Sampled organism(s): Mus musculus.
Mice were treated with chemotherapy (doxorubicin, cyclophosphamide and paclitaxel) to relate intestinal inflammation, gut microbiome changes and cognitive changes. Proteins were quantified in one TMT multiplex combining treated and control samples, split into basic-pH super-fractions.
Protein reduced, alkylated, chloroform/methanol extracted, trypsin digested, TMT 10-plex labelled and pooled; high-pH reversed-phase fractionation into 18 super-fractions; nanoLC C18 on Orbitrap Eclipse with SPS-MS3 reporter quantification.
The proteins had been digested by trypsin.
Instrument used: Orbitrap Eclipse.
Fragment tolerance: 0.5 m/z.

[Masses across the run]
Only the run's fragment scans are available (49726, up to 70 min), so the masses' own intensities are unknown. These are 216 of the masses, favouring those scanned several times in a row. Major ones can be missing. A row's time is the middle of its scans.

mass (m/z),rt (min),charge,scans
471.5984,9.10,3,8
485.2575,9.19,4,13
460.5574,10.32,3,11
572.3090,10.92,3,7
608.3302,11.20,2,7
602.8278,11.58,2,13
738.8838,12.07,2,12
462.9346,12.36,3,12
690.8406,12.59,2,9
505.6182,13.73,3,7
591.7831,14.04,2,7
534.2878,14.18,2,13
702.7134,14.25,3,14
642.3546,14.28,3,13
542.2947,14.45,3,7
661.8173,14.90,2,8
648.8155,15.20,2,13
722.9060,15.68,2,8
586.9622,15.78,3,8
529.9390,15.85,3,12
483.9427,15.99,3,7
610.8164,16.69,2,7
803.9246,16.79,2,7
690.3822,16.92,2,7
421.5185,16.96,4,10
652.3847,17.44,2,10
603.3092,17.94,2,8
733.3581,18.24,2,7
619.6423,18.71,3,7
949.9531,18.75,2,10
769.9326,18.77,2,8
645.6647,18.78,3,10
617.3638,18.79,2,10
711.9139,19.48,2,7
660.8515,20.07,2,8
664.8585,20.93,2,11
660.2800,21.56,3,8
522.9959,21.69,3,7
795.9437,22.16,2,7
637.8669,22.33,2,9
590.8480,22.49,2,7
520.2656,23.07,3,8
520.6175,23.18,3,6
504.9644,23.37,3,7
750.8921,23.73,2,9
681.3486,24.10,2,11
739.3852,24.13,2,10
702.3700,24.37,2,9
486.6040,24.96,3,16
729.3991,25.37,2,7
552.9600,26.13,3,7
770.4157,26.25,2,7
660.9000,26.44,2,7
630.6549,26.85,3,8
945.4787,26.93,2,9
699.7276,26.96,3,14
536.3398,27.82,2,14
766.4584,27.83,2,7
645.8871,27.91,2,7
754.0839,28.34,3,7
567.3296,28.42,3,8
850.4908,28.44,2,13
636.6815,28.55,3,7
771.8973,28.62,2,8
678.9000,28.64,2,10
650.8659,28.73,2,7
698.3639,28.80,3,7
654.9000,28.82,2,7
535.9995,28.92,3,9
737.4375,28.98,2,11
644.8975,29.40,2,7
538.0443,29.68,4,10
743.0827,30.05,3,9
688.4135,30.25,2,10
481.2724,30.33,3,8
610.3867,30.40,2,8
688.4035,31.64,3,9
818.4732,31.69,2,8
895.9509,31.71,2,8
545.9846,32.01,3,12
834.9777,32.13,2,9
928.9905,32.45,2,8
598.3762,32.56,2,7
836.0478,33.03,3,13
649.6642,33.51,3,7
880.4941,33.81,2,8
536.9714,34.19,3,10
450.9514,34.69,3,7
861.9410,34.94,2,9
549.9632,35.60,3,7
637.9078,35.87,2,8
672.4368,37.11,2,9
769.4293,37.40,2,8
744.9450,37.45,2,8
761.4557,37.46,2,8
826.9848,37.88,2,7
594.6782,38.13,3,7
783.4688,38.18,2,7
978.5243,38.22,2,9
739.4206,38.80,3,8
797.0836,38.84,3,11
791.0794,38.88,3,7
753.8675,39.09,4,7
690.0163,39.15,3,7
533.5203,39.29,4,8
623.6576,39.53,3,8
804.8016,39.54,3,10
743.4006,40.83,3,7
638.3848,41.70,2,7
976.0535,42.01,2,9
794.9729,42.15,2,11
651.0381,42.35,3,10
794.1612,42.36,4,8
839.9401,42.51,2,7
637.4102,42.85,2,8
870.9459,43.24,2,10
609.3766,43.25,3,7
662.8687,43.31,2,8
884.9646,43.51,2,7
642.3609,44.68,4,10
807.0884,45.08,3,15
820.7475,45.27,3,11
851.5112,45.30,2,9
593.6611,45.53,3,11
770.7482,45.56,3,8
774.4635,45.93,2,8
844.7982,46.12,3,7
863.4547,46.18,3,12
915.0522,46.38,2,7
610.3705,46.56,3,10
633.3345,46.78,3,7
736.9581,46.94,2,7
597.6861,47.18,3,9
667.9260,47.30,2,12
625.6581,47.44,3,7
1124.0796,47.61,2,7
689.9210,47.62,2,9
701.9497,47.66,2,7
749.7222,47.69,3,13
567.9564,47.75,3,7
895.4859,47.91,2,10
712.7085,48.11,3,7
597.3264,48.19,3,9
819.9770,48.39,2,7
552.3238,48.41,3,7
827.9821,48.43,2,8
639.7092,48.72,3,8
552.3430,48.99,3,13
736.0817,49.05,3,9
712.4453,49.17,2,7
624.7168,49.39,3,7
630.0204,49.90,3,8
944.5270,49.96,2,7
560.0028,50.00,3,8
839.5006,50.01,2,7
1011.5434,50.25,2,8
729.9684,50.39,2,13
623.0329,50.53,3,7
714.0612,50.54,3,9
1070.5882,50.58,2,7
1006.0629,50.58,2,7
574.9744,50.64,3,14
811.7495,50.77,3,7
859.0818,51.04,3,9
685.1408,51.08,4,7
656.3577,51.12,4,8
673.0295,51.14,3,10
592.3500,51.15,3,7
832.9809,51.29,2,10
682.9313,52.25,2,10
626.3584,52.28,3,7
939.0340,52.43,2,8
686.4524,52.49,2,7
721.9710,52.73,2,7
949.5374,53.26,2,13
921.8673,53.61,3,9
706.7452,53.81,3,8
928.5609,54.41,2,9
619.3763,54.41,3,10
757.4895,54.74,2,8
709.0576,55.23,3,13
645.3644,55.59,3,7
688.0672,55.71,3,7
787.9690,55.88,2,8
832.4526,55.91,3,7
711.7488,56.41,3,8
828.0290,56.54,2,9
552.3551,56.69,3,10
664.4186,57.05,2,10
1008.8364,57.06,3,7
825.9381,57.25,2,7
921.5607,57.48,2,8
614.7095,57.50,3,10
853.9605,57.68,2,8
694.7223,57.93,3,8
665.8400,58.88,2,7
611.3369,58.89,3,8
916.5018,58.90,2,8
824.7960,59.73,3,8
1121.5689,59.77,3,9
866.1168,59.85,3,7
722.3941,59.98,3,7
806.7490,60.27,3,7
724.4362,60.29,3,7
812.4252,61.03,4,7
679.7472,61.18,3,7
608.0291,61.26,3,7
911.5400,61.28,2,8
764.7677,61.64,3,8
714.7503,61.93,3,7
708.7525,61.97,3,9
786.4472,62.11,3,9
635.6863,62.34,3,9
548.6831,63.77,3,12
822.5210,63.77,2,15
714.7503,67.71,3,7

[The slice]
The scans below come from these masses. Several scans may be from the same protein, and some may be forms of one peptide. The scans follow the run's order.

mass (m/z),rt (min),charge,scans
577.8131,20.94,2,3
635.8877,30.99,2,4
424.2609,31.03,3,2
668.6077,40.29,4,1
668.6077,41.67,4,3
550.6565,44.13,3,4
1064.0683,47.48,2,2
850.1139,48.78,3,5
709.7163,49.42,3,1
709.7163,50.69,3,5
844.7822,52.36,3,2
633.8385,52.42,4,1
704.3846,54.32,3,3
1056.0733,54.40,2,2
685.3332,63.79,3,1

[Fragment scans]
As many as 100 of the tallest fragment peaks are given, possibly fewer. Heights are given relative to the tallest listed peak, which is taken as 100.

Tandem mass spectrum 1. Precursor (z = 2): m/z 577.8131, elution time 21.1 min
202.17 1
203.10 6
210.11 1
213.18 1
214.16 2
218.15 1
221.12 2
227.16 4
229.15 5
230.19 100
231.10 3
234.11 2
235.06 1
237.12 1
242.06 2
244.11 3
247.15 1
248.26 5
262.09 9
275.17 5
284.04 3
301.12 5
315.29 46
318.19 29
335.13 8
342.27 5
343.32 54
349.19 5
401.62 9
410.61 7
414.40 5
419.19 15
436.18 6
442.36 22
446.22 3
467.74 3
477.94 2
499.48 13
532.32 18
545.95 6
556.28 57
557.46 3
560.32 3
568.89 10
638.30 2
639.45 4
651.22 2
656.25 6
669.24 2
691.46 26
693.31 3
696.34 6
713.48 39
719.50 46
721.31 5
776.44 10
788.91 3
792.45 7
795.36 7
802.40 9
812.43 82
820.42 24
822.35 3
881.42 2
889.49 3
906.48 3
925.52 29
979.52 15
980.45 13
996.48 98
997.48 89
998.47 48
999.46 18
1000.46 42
Sequence: (tmt)-IVGGYTC(cam)R (0.99)
Ion assignments:
315.29 a1
318.19 y2-17
335.13 y2
343.32 b1
414.40 a2
419.19 y3-17
436.18 y3
442.36 b2
499.48 b3
556.28 b4
557.46 b4 isotope
568.89 parent-18^2
639.45 y5-17
656.25 y5
691.46 a5
696.34 y6-17
713.48 y6
719.50 b5
795.36 y7-17
802.40 b6-18
812.43 y7
820.42 b6

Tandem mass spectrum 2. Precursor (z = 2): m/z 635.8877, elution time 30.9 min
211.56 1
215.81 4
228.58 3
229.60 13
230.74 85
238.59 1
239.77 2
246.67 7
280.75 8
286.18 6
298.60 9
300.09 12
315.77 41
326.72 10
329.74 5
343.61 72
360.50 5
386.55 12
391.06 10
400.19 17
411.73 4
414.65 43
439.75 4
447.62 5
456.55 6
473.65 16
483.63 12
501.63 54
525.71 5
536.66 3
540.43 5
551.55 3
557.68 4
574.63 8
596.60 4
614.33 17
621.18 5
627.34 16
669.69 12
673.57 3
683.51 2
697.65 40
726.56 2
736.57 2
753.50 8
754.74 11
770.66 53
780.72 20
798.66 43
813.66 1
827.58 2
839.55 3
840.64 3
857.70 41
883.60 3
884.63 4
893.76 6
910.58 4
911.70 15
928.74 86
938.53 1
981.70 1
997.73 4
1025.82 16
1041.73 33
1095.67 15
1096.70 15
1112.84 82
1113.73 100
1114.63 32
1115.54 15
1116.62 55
Sequence: (tmt)-LASPVTLNAR (0.99)
Ion assignments:
343.61 b1
360.50 y3
386.55 a2
414.65 b2
473.65 y4 or a3
483.63 b3-18
501.63 b3
574.63 y5
627.34 parent-18^2
669.69 a5
673.57 y6
697.65 b5
770.66 y7
780.72 b6-18
798.66 b6
839.55 y8-18
840.64 y8-17
857.70 y8
893.76 b7-18
910.58 y9-18
911.70 b7
928.74 y9
1025.82 b8
1096.70 b9

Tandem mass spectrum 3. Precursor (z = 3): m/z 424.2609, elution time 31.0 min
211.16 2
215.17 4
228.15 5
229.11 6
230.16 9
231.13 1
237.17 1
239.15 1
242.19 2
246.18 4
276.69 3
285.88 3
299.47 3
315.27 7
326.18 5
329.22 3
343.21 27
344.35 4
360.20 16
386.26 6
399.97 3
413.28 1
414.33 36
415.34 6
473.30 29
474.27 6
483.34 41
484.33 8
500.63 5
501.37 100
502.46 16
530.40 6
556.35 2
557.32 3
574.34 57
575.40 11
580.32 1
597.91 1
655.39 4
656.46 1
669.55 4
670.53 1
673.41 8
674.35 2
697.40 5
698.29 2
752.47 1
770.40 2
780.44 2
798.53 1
Same neutral mass as scan 2, in a different charge state and at about the same time. The peaks in common include that scan's b2, b3, b5, b6, y3, y5 and y6.
Sequence: (tmt)-LASPVTLNAR (0.99)
Ion assignments:
228.15 y2-18
229.11 y2-17
246.18 y2
315.27 a1
343.21 b1 or y3-17
360.20 y3
414.33 b2
415.34 b2 isotope
473.30 y4
474.27 y4 isotope
483.34 b3-18
484.33 b3-18 isotope
501.37 b3
502.46 b3 isotope
557.32 y5-17
574.34 y5
575.40 y5 isotope
655.39 y6-18
656.46 y6-18 isotope
673.41 y6
674.35 y6 isotope
697.40 b5
698.29 b5 isotope
780.44 b6-18
798.53 b6

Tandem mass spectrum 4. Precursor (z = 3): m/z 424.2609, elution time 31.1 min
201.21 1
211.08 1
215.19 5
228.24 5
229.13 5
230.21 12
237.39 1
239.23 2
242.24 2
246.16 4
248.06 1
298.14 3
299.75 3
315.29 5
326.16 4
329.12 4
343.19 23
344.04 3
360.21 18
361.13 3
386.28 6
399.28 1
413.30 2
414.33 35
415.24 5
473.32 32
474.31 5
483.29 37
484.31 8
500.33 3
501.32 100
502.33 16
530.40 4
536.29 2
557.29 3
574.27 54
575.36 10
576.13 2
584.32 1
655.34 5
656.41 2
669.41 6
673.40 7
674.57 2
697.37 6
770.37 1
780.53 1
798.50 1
The same precursor as scan 3 and at about the same time. Recurring here: that scan's b3, b5, b6, y2, y3, y4, y5 and y6.
Sequence: (tmt)-LASPVTLNAR (0.99)
Ion assignments:
229.13 y2-17
246.16 y2
315.29 a1
343.19 b1 or y3-17
360.21 y3
361.13 y3 isotope
414.33 b2
415.24 b2 isotope
473.32 y4
474.31 y4 isotope
483.29 b3-18
484.31 b3-18 isotope
501.32 b3
502.33 b3 isotope
557.29 y5-17
574.27 y5
575.36 y5 isotope
655.34 y6-18
656.41 y6-18 isotope
673.40 y6
674.57 y6 isotope
697.37 b5
798.50 b6

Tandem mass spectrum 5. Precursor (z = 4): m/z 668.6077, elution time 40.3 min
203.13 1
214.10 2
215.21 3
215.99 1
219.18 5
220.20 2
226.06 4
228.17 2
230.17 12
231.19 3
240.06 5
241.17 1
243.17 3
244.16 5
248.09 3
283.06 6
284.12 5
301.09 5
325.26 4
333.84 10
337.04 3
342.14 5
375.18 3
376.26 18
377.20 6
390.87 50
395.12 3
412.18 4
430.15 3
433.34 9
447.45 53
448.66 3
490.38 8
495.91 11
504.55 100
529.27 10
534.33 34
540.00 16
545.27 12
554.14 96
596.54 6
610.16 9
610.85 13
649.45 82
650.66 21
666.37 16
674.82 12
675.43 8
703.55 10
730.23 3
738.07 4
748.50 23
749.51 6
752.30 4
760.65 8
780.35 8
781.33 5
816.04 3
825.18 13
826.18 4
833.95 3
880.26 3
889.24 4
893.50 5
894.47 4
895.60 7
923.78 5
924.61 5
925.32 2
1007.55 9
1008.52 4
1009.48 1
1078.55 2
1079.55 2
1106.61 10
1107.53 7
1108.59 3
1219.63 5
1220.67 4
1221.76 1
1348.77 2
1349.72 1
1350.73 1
Sequence: (tmt)-LGEHNINVLEGNEQFVDSAK(tmt) (0.99)
Ion assignments:
333.84 b4^2
376.26 y1
377.20 y1 isotope
390.87 b5^2
447.45 y2 or b6^2
504.55 b7^2
529.27 b3
534.33 y3
554.14 b8^2
610.85 b9^2
649.45 y4
666.37 b4
674.82 b10^2
703.55 b11^2
748.50 y5
749.51 y5 isotope
760.65 b12^2
780.35 b5
781.33 b5 isotope
825.18 b13^2
893.50 b6
895.60 y6
1007.55 b7
1008.52 b7 isotope
1106.61 b8
1107.53 b8 isotope
1219.63 b9
1220.67 b9 isotope
1348.77 b10
1349.72 b10 isotope

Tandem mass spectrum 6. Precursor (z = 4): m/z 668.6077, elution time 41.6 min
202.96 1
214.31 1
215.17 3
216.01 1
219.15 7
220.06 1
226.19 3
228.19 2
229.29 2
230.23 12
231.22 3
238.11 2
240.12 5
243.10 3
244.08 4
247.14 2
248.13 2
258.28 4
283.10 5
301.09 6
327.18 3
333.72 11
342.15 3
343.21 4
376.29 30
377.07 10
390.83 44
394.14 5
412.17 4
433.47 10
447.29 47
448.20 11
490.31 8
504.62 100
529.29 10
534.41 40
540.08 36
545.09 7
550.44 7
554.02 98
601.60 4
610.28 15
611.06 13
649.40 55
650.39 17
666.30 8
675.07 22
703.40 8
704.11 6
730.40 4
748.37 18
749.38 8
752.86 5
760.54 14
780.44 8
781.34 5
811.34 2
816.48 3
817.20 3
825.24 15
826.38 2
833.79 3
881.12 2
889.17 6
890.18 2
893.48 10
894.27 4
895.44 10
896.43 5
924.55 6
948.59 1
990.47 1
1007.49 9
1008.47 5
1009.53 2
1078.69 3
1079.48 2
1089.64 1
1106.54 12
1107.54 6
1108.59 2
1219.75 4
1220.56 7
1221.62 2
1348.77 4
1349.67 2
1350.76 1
The same precursor as scan 5. Shared peaks include scan 5's b11^2, b12^2, b13^2, y1, y3, y4, y5 and y6.
Sequence: (tmt)-LGEHNINVLEGNEQFVDSAK(tmt) (0.99)
Ion assignments:
333.72 b4^2
343.21 b1
376.29 y1
390.83 b5^2
447.29 y2
448.20 y2 isotope
504.62 b7^2
529.29 b3
534.41 y3
554.02 b8^2
610.28 b9^2
649.40 y4
650.39 y4 isotope
675.07 b10^2
703.40 b11^2
730.40 y5-18
748.37 y5
749.38 y5 isotope
760.54 b12^2
780.44 b5
781.34 b5 isotope
825.24 b13^2
889.17 b14^2
893.48 b6
895.44 y6
896.43 y6 isotope
1007.49 b7
1008.47 b7 isotope
1106.54 b8
1107.54 b8 isotope
1219.75 b9
1348.77 b10
1349.67 b10 isotope

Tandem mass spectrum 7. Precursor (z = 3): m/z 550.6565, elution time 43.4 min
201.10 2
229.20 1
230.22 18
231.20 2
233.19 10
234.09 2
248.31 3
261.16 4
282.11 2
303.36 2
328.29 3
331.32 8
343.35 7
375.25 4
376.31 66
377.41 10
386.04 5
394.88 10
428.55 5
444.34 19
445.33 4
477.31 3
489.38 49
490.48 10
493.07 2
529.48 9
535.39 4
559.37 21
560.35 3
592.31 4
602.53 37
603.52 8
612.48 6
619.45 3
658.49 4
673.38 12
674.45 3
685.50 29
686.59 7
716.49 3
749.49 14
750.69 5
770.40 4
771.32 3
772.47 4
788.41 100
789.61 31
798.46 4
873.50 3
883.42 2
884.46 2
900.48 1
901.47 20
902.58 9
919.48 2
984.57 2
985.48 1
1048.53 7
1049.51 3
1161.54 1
Sequence: (tmt)-TLDNDIM(ox)LIK(tmt) (0.99)
Ion assignments:
331.32 b1
375.25 y4^2
376.31 y1
377.41 y1 isotope
394.88 b5^2
444.34 b2
445.33 b2 isotope
489.38 y2
490.48 y2 isotope
559.37 b3
560.35 b3 isotope
602.53 y3
603.52 y3 isotope
673.38 b4
674.45 b4 isotope
749.49 y4
770.40 b5-18
788.41 b5
789.61 b5 isotope
901.47 b6
902.58 b6 isotope
1048.53 b7
1049.51 b7 isotope
1161.54 b8

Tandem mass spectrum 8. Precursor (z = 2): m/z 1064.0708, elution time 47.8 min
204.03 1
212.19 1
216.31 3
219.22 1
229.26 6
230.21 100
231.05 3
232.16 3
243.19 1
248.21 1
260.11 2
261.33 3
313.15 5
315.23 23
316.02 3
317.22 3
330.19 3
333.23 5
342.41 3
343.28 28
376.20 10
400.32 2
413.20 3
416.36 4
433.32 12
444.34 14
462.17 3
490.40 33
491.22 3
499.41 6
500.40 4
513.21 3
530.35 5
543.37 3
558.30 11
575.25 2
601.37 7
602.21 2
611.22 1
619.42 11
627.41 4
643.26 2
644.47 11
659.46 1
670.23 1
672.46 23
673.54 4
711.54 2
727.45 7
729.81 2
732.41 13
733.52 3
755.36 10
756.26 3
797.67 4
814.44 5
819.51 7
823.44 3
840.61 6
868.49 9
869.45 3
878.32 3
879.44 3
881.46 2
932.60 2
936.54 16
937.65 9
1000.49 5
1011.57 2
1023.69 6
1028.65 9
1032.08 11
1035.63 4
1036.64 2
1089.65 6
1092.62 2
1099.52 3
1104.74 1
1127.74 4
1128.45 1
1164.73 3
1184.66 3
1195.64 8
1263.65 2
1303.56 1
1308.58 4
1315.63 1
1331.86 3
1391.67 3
Sequence: (tmt)-ITNNM(ox)IC(cam)VGFLEGGK(tmt) (0.99)
Ion assignments:
315.23 a1
343.28 b1
376.20 y1
433.32 y2
444.34 b2
490.40 y3
491.22 y3 isotope
530.35 a3
558.30 b3
601.37 y4-18
602.21 y4-18 isotope
619.42 y4
644.47 a4
672.46 b4
673.54 b4 isotope
732.41 y5
733.52 y5 isotope
819.51 b5
879.44 y6
932.60 b6
936.54 y7
937.65 y7 isotope
1035.63 y8
1036.64 y8 isotope
1092.62 b7
1195.64 y9

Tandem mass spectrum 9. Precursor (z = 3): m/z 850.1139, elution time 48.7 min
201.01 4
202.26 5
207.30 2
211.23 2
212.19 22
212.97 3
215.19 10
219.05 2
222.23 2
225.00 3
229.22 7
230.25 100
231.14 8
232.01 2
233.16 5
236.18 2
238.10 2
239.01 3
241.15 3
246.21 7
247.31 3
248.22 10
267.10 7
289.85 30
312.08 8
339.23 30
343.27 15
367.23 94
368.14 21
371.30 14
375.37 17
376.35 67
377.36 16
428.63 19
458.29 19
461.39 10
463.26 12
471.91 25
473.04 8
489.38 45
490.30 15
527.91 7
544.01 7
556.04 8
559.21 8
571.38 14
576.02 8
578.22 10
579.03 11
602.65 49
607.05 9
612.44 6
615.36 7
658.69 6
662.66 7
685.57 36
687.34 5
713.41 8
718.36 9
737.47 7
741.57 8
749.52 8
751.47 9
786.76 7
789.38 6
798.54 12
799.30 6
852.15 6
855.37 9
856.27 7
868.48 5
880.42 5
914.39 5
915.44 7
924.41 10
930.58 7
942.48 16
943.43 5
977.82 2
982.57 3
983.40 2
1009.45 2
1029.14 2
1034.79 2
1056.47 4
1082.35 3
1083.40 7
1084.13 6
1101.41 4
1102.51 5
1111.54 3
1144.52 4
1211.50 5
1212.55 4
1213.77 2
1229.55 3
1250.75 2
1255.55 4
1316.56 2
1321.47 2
Against scan 7, the neutral mass is about 898.37 Da heavier. Shared peaks include scan 7's y1, y2, y3, y4 and y4^2. Moved by the same mass: scan 7's b1 to 1229.55 (b8 here).
Sequence: (tmt)-HPNYNSWTLDNDIM(ox)LIK(tmt) (0.99)
Ion assignments:
289.85 b3^2
339.23 a1
367.23 b1
368.14 b1 isotope
371.30 b4^2
375.37 y4^2
376.35 y1
377.36 y1 isotope
471.91 b6^2
489.38 y2
490.30 y2 isotope
578.22 b3
602.65 y3
615.36 b8^2
713.41 a4
749.52 y4
855.37 b5
924.41 b6-18
942.48 b6
943.43 b6 isotope
1111.54 b7-17
1229.55 b8

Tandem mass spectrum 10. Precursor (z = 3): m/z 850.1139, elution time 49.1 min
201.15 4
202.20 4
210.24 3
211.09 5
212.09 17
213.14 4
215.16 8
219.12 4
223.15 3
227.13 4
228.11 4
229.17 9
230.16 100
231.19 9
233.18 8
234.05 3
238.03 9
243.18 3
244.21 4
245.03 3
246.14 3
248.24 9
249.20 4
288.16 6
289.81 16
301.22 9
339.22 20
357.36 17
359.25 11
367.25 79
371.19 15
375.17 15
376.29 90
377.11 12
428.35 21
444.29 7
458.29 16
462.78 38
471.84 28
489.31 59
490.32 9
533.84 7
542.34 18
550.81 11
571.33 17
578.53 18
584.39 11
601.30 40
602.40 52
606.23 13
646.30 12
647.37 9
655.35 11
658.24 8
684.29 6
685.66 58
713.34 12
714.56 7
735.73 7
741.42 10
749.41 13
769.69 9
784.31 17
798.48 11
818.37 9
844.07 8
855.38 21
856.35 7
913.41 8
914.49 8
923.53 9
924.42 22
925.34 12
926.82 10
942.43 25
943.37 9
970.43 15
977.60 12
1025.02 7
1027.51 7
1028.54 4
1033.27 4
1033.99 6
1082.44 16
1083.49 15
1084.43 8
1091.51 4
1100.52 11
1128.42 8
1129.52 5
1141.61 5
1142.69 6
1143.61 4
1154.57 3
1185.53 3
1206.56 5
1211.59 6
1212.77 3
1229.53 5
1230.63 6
Same precursor as scan 9 and at about the same time. The peaks in common include that scan's b6, b6^2, b8, y1, y2, y3, y4 and y4^2.
Sequence: (tmt)-HPNYNSWTLDNDIM(ox)LIK(tmt) (0.99)
Ion assignments:
289.81 b3^2
339.22 a1
359.25 y1-17
367.25 b1
371.19 b4^2
375.17 y4^2
376.29 y1
377.11 y1 isotope
428.35 b5^2
471.84 b6^2
489.31 y2
490.32 y2 isotope
584.39 y3-18
602.40 y3
606.23 b8-18^2
713.34 a4
741.42 b4
749.41 y4
855.38 b5
856.35 b5 isotope
924.42 b6-18
925.34 b6-18 isotope
942.43 b6
943.37 b6 isotope
977.60 y6
1100.52 a7
1128.42 b7
1129.52 b7 isotope
1206.56 y8
1211.59 b8-18
1212.77 b8-18 isotope
1229.53 b8

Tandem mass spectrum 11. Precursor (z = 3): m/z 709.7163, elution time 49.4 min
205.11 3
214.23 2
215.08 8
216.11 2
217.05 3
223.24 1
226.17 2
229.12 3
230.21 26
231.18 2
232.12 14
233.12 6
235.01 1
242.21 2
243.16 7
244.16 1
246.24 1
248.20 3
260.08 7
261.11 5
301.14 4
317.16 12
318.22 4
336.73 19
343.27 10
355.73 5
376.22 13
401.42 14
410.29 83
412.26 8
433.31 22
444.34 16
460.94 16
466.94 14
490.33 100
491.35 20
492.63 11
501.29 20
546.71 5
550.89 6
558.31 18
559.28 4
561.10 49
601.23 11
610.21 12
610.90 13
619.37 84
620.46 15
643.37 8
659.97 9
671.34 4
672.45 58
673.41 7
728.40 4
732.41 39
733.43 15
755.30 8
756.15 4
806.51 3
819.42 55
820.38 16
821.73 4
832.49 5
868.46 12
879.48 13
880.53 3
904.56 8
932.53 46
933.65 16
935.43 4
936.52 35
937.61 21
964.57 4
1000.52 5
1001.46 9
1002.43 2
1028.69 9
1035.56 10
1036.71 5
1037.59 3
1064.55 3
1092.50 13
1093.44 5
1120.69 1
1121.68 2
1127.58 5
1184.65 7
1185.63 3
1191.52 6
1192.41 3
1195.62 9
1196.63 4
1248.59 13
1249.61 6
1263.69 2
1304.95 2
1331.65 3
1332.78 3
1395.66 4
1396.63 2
Same neutral mass as scan 8, at another charge, but 2 min later. Recurring here: that scan's y2, y3, y4, y5, y6, y7, y8 and y9.
Sequence: (tmt)-ITNNM(ox)IC(cam)VGFLEGGK(tmt) (0.99)
Ion assignments:
336.73 b4^2
343.27 b1
376.22 y1
410.29 b5^2
433.31 y2
444.34 b2
466.94 b6^2
490.33 y3
491.35 y3 isotope
558.31 b3
559.28 b3 isotope
619.37 y4
620.46 y4 isotope
672.45 b4
673.41 b4 isotope
728.40 y11^2
732.41 y5
733.43 y5 isotope
819.42 b5 or b12^2
879.48 y6
880.53 y6 isotope
904.56 a6
932.53 b6
933.65 b6 isotope
936.52 y7
937.61 y7 isotope
1035.56 y8
1036.71 y8 isotope
1092.50 b7
1093.44 b7 isotope
1191.52 b8
1192.41 b8 isotope
1195.62 y9
1196.63 y9 isotope
1248.59 b9
1249.61 b9 isotope
1395.66 b10
1396.63 b10 isotope

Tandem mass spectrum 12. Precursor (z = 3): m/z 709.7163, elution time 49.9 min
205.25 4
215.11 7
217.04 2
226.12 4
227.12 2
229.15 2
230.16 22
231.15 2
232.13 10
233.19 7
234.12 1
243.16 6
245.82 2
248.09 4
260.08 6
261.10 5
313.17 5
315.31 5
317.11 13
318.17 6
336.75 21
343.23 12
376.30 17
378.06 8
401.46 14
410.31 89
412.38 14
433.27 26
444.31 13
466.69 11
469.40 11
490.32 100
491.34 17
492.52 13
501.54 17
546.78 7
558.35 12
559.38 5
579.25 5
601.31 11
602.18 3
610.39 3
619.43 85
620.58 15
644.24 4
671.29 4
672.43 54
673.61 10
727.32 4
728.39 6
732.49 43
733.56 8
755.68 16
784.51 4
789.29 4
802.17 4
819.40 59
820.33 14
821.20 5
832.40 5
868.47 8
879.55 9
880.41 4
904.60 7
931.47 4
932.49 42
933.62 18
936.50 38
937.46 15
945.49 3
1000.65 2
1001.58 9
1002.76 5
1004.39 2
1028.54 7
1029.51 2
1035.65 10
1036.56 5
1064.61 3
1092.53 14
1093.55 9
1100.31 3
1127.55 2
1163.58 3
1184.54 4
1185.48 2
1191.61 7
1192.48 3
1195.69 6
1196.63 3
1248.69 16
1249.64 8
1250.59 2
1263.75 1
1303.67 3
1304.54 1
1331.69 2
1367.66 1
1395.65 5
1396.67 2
The same precursor as scan 11. Recurring here: scan 11's y3, y4, y5, y6, y7, y8, y9 and y11^2.
Sequence: (tmt)-ITNNM(ox)IC(cam)VGFLEGGK(tmt) (0.99)
Ion assignments:
315.31 a1
336.75 b4^2
343.23 b1
376.30 y1
410.31 b5^2
433.27 y2
444.31 b2
490.32 y3
491.34 y3 isotope
546.78 b7^2
558.35 b3
559.38 b3 isotope
601.31 y4-18
602.18 y4-18 isotope
619.43 y4
620.58 y4 isotope
672.43 b4
673.61 b4 isotope
728.39 y11^2
732.49 y5
733.56 y5 isotope
819.40 b5 or b12^2
879.55 y6
880.41 y6 isotope
932.49 b6
933.62 b6 isotope
936.50 y7
937.46 y7 isotope
1035.65 y8
1036.56 y8 isotope
1092.53 b7
1093.55 b7 isotope
1191.61 b8
1192.48 b8 isotope
1195.69 y9
1196.63 y9 isotope
1248.69 b9
1249.64 b9 isotope
1395.65 b10
1396.67 b10 isotope

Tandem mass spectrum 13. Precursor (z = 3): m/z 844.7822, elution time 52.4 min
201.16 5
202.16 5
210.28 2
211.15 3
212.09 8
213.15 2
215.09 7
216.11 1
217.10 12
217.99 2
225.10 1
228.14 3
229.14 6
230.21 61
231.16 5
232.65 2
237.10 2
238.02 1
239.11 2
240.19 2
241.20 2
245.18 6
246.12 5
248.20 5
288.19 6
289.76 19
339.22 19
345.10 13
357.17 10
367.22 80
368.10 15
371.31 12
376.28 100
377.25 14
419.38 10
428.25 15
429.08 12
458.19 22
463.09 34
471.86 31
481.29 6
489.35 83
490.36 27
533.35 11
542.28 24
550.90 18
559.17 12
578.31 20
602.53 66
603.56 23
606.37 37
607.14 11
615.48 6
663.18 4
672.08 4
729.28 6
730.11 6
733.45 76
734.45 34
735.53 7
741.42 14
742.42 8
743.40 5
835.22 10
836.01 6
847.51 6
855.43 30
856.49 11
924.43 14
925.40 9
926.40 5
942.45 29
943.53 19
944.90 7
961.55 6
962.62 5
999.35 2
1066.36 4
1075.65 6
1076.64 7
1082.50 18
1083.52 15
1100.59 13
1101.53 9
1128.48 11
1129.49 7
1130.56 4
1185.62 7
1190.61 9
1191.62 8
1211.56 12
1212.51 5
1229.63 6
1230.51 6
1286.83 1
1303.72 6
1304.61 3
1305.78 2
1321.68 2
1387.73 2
Compared with scan 9, the neutral mass is about 16.00 Da lighter. Shared peaks include that scan's b5, b6, b6^2, b8, b8^2, y1, y2 and y3. Shifted by that mass: scan 9's y4 to 733.45.
Sequence: (tmt)-HPNYNSWTLDNDIMLIK(tmt) (0.99)
Ion assignments:
245.18 y2^2
289.76 b3^2
339.22 a1
367.22 b1
368.10 b1 isotope
371.31 b4^2
376.28 y1
377.25 y1 isotope
428.25 b5^2
471.86 b6^2
481.29 y6^2
489.35 y2
490.36 y2 isotope
578.31 b3
602.53 y3
603.56 y3 isotope
606.37 b8-18^2
615.48 b8^2
672.08 b9^2
729.28 b10^2
733.45 y4
734.45 y4 isotope
741.42 b4
742.42 b4 isotope
855.43 b5
856.49 b5 isotope
924.43 b6-18
942.45 b6
943.53 b6 isotope
961.55 y6
962.62 y6 isotope
1075.65 y7
1100.59 a7
1128.48 b7
1129.49 b7 isotope
1190.61 y8
1191.62 y8 isotope
1211.56 b8-18
1229.63 b8
1230.51 b8 isotope
1303.72 y9
1304.61 y9 isotope

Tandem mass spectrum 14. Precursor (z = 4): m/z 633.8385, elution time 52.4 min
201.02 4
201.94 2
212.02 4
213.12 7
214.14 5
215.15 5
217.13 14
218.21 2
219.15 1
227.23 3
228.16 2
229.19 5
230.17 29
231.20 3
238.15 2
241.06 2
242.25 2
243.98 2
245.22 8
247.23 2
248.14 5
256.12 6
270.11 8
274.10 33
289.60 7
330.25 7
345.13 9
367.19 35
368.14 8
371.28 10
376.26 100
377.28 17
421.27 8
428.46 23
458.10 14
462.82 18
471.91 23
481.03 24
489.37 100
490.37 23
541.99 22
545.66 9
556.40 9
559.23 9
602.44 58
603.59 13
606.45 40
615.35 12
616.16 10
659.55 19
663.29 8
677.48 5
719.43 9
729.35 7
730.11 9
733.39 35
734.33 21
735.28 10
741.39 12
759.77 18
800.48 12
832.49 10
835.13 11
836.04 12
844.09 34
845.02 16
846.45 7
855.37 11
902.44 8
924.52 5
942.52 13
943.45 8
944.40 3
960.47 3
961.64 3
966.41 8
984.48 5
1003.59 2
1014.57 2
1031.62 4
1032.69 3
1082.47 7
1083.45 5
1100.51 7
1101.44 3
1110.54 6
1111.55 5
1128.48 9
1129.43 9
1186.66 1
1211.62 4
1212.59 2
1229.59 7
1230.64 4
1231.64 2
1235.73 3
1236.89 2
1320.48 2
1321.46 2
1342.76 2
Same neutral mass as scan 13, in a different charge state and at about the same time. Shared peaks include scan 13's b8, b8^2, b10^2, y1, y2, y2^2, y3 and y4.
Sequence: (tmt)-HPNYNSWTLDNDIMLIK(tmt) (0.99)
Ion assignments:
245.22 y2^2
367.19 b1
368.14 b1 isotope
371.28 b4^2
376.26 y1
377.28 y1 isotope
428.46 b5^2
471.91 b6^2
489.37 y2
490.37 y2 isotope
602.44 y3
603.59 y3 isotope
606.45 b8-18^2
615.35 b8^2
663.29 b9-17^2 or b9-18^2
729.35 b10^2
733.39 y4
734.33 y4 isotope
741.39 b4
844.09 b12^2
846.45 y5
855.37 b5
924.52 b6-18
942.52 b6
943.45 b6 isotope
966.41 b14^2
1100.51 a7
1110.54 b7-18
1128.48 b7
1211.62 b8-18
1229.59 b8
1230.64 b8 isotope
1342.76 b9

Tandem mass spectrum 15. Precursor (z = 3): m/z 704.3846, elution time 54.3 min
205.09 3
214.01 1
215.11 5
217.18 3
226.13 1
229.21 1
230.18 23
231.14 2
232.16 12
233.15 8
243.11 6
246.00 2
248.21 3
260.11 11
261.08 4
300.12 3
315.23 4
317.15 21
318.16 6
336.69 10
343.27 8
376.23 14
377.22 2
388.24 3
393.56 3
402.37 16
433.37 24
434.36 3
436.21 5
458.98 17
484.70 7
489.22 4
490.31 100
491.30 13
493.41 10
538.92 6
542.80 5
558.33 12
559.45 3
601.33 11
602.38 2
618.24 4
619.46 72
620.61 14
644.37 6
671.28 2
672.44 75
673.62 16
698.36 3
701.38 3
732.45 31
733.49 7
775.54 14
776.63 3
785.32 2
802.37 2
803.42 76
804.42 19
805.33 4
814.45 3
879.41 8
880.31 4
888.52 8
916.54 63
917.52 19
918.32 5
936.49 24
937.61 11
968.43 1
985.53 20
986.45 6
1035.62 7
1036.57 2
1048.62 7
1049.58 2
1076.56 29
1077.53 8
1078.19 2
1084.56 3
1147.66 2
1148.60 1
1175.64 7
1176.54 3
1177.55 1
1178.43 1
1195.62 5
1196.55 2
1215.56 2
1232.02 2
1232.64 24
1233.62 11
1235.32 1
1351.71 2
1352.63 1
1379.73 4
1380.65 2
Compared with scan 8, this peptide measures about 16.00 Da lighter. The peaks in common include that scan's y1, y2, y3, y4, y5, y7, y8 and y9. Shifted by that mass: that scan's b5 to 803.42, b6 to 916.54, b7 to 1076.56.
Sequence: (tmt)-ITNNMIC(cam)VGFLEGGK(tmt) (0.99)
Ion assignments:
217.18 y2^2
315.23 a1
336.69 b4^2
343.27 b1
376.23 y1
377.22 y1 isotope
402.37 b5^2
433.37 y2
434.36 y2 isotope
458.98 b6^2
490.31 y3
491.30 y3 isotope
538.92 b7^2
558.33 b3
559.45 b3 isotope
601.33 y4-18
619.46 y4
620.61 y4 isotope
644.37 a4
672.44 b4
673.62 b4 isotope
732.45 y5
733.49 y5 isotope
802.37 b12-18^2
803.42 b5
804.42 b5 isotope
888.52 a6
916.54 b6
917.52 b6 isotope
936.49 y7
937.61 y7 isotope
1035.62 y8
1036.57 y8 isotope
1076.56 b7
1077.53 b7 isotope
1175.64 b8
1176.54 b8 isotope
1195.62 y9
1196.55 y9 isotope
1232.64 b9
1233.62 b9 isotope
1379.73 b10
1380.65 b10 isotope

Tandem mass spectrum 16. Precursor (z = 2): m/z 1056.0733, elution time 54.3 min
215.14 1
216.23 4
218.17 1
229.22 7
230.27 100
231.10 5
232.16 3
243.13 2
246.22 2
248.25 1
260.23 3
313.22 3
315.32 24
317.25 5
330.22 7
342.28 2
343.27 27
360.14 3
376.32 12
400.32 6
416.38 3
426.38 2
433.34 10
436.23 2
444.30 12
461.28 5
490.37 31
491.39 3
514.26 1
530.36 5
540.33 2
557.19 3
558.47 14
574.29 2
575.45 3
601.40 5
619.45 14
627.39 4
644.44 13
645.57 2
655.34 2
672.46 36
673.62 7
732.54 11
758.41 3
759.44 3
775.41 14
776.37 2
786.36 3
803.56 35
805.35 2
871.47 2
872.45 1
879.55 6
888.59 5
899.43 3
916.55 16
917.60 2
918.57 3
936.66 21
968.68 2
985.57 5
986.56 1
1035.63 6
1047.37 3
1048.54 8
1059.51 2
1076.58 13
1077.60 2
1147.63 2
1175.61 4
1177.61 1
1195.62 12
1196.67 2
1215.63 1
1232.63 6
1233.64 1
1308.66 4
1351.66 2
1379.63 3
Same neutral mass as scan 15, at another charge and at about the same time. The peaks in common include scan 15's y1, y2, y3, y4, y5, y7, y8 and y9.
Sequence: (tmt)-ITNNMIC(cam)VGFLEGGK(tmt) (0.99)
Ion assignments:
315.32 a1
343.27 b1
376.32 y1
426.38 b2-18
433.34 y2
444.30 b2
490.37 y3
491.39 y3 isotope
530.36 a3
540.33 b3-18
558.47 b3
601.40 y4-18
619.45 y4
644.44 a4
655.34 b4-17
672.46 b4
673.62 b4 isotope
732.54 y5
775.41 a5
786.36 b5-17
803.56 b5
879.55 y6
888.59 a6
899.43 b6-17
916.55 b6
917.60 b6 isotope
918.57 y7-18
936.66 y7
1035.63 y8
1048.54 a7
1059.51 b7-17
1076.58 b7
1077.60 b7 isotope
1147.63 a8
1175.61 b8
1177.61 y9-18
1195.62 y9
1196.67 y9 isotope
1215.63 b9-17
1232.63 b9
1233.64 b9 isotope
1379.63 b10

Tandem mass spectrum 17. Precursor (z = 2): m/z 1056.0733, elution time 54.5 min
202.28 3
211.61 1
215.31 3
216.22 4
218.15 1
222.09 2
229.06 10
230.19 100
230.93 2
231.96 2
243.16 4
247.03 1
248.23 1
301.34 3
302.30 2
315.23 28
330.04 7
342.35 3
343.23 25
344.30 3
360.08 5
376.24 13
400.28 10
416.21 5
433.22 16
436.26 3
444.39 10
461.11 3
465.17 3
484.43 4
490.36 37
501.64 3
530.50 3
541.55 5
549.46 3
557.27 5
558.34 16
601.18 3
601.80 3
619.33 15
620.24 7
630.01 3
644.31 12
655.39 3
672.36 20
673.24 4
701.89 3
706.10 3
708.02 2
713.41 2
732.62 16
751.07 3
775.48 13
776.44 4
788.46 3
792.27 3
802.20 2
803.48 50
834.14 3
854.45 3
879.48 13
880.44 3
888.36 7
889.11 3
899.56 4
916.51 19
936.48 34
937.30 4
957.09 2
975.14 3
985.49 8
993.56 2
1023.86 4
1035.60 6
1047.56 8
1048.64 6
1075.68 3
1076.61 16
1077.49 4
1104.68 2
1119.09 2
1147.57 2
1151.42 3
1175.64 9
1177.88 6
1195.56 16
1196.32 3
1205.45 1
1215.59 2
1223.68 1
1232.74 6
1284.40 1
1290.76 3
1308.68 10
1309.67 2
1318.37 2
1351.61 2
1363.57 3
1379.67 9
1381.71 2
The same precursor as scan 16 and at about the same time. Shared peaks include that scan's y2, y3, y4, y5, y6, y7, y8 and y9.
Sequence: (tmt)-ITNNMIC(cam)VGFLEGGK(tmt) (0.99)
Ion assignments:
315.23 a1
343.23 b1
376.24 y1
433.22 y2
444.39 b2
490.36 y3
558.34 b3
619.33 y4
620.24 y4 isotope
644.31 a4
655.39 b4-17
672.36 b4
673.24 b4 isotope
732.62 y5
775.48 a5
803.48 b5
879.48 y6
880.44 y6 isotope
899.56 b6-17
916.51 b6
936.48 y7
937.30 y7 isotope
1035.60 y8
1076.61 b7
1077.49 b7 isotope
1175.64 b8
1195.56 y9
1215.59 b9-17
1232.74 b9
1290.76 y10-18
1308.68 y10
1309.67 y10 isotope
1379.67 b10

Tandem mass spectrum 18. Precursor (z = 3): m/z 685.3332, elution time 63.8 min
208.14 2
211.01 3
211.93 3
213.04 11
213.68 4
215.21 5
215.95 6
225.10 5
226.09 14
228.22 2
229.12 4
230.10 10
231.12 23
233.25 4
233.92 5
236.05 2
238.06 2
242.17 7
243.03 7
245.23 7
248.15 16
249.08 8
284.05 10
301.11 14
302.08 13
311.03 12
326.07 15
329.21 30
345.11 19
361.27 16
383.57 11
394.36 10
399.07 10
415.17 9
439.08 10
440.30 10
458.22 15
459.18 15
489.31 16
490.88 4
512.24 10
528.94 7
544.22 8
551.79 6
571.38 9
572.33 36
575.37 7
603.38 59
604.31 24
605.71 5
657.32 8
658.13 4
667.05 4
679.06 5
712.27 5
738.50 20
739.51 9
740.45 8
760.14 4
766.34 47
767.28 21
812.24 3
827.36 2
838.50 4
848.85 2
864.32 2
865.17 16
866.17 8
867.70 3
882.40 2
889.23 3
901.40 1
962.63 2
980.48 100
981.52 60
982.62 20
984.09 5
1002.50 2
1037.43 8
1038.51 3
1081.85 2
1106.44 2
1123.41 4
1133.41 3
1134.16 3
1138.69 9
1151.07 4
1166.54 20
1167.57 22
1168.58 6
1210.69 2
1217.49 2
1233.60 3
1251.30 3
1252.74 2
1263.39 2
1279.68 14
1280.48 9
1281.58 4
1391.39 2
Sequence: (tmt)-VC(cam)NYVDWIQNTIADN (0.99)
Ion assignments:
230.10 y2-18
231.12 y2-17
248.15 y2
301.11 y3-18
329.21 b1
415.17 y4-17
489.31 b2
603.38 b3
604.31 b3 isotope
766.34 b4
767.28 b4 isotope
980.48 b6
981.52 b6 isotope
1166.54 b7
1279.68 b8

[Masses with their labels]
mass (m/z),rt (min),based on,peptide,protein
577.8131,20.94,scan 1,(tmt)-IVGGYTC(cam)R,Prss2 (or a close relative)
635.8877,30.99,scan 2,(tmt)-LASPVTLNAR,Prss2 (or a close relative)
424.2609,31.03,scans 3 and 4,(tmt)-LASPVTLNAR,Prss2 (or a close relative)
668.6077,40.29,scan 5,(tmt)-LGEHNINVLEGNEQFVDSAK(tmt),Prss2
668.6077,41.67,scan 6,(tmt)-LGEHNINVLEGNEQFVDSAK(tmt),Prss2
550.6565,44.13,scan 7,(tmt)-TLDNDIM(ox)LIK(tmt),Prss2
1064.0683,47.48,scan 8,(tmt)-ITNNM(ox)IC(cam)VGFLEGGK(tmt),Prss2 (or a close relative)
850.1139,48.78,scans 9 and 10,(tmt)-HPNYNSWTLDNDIM(ox)LIK(tmt),Prss2
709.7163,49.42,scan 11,(tmt)-ITNNM(ox)IC(cam)VGFLEGGK(tmt),Prss2 (or a close relative)
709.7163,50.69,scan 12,(tmt)-ITNNM(ox)IC(cam)VGFLEGGK(tmt),Prss2 (or a close relative)
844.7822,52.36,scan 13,(tmt)-HPNYNSWTLDNDIMLIK(tmt),Prss2
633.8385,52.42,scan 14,(tmt)-HPNYNSWTLDNDIMLIK(tmt),Prss2
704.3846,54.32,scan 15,(tmt)-ITNNMIC(cam)VGFLEGGK(tmt),Prss2 (or a close relative)
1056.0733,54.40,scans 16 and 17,(tmt)-ITNNMIC(cam)VGFLEGGK(tmt),Prss2 (or a close relative)
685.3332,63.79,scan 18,(tmt)-VC(cam)NYVDWIQNTIADN,Prss2

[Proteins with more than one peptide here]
- Scans 1, 2, 3, 4, 5, 6, 7, 8, 9, 10, 11, 12, 13, 14, 15, 16, 17 and 18: 7 peptides of Anionic trypsin-2 (Prss2, P07146). These scans cover residues 24-31, 73-92, 96-122, 179-193 and 232-246 of its 246 residues. 3 of the peptides could also come from a close relative.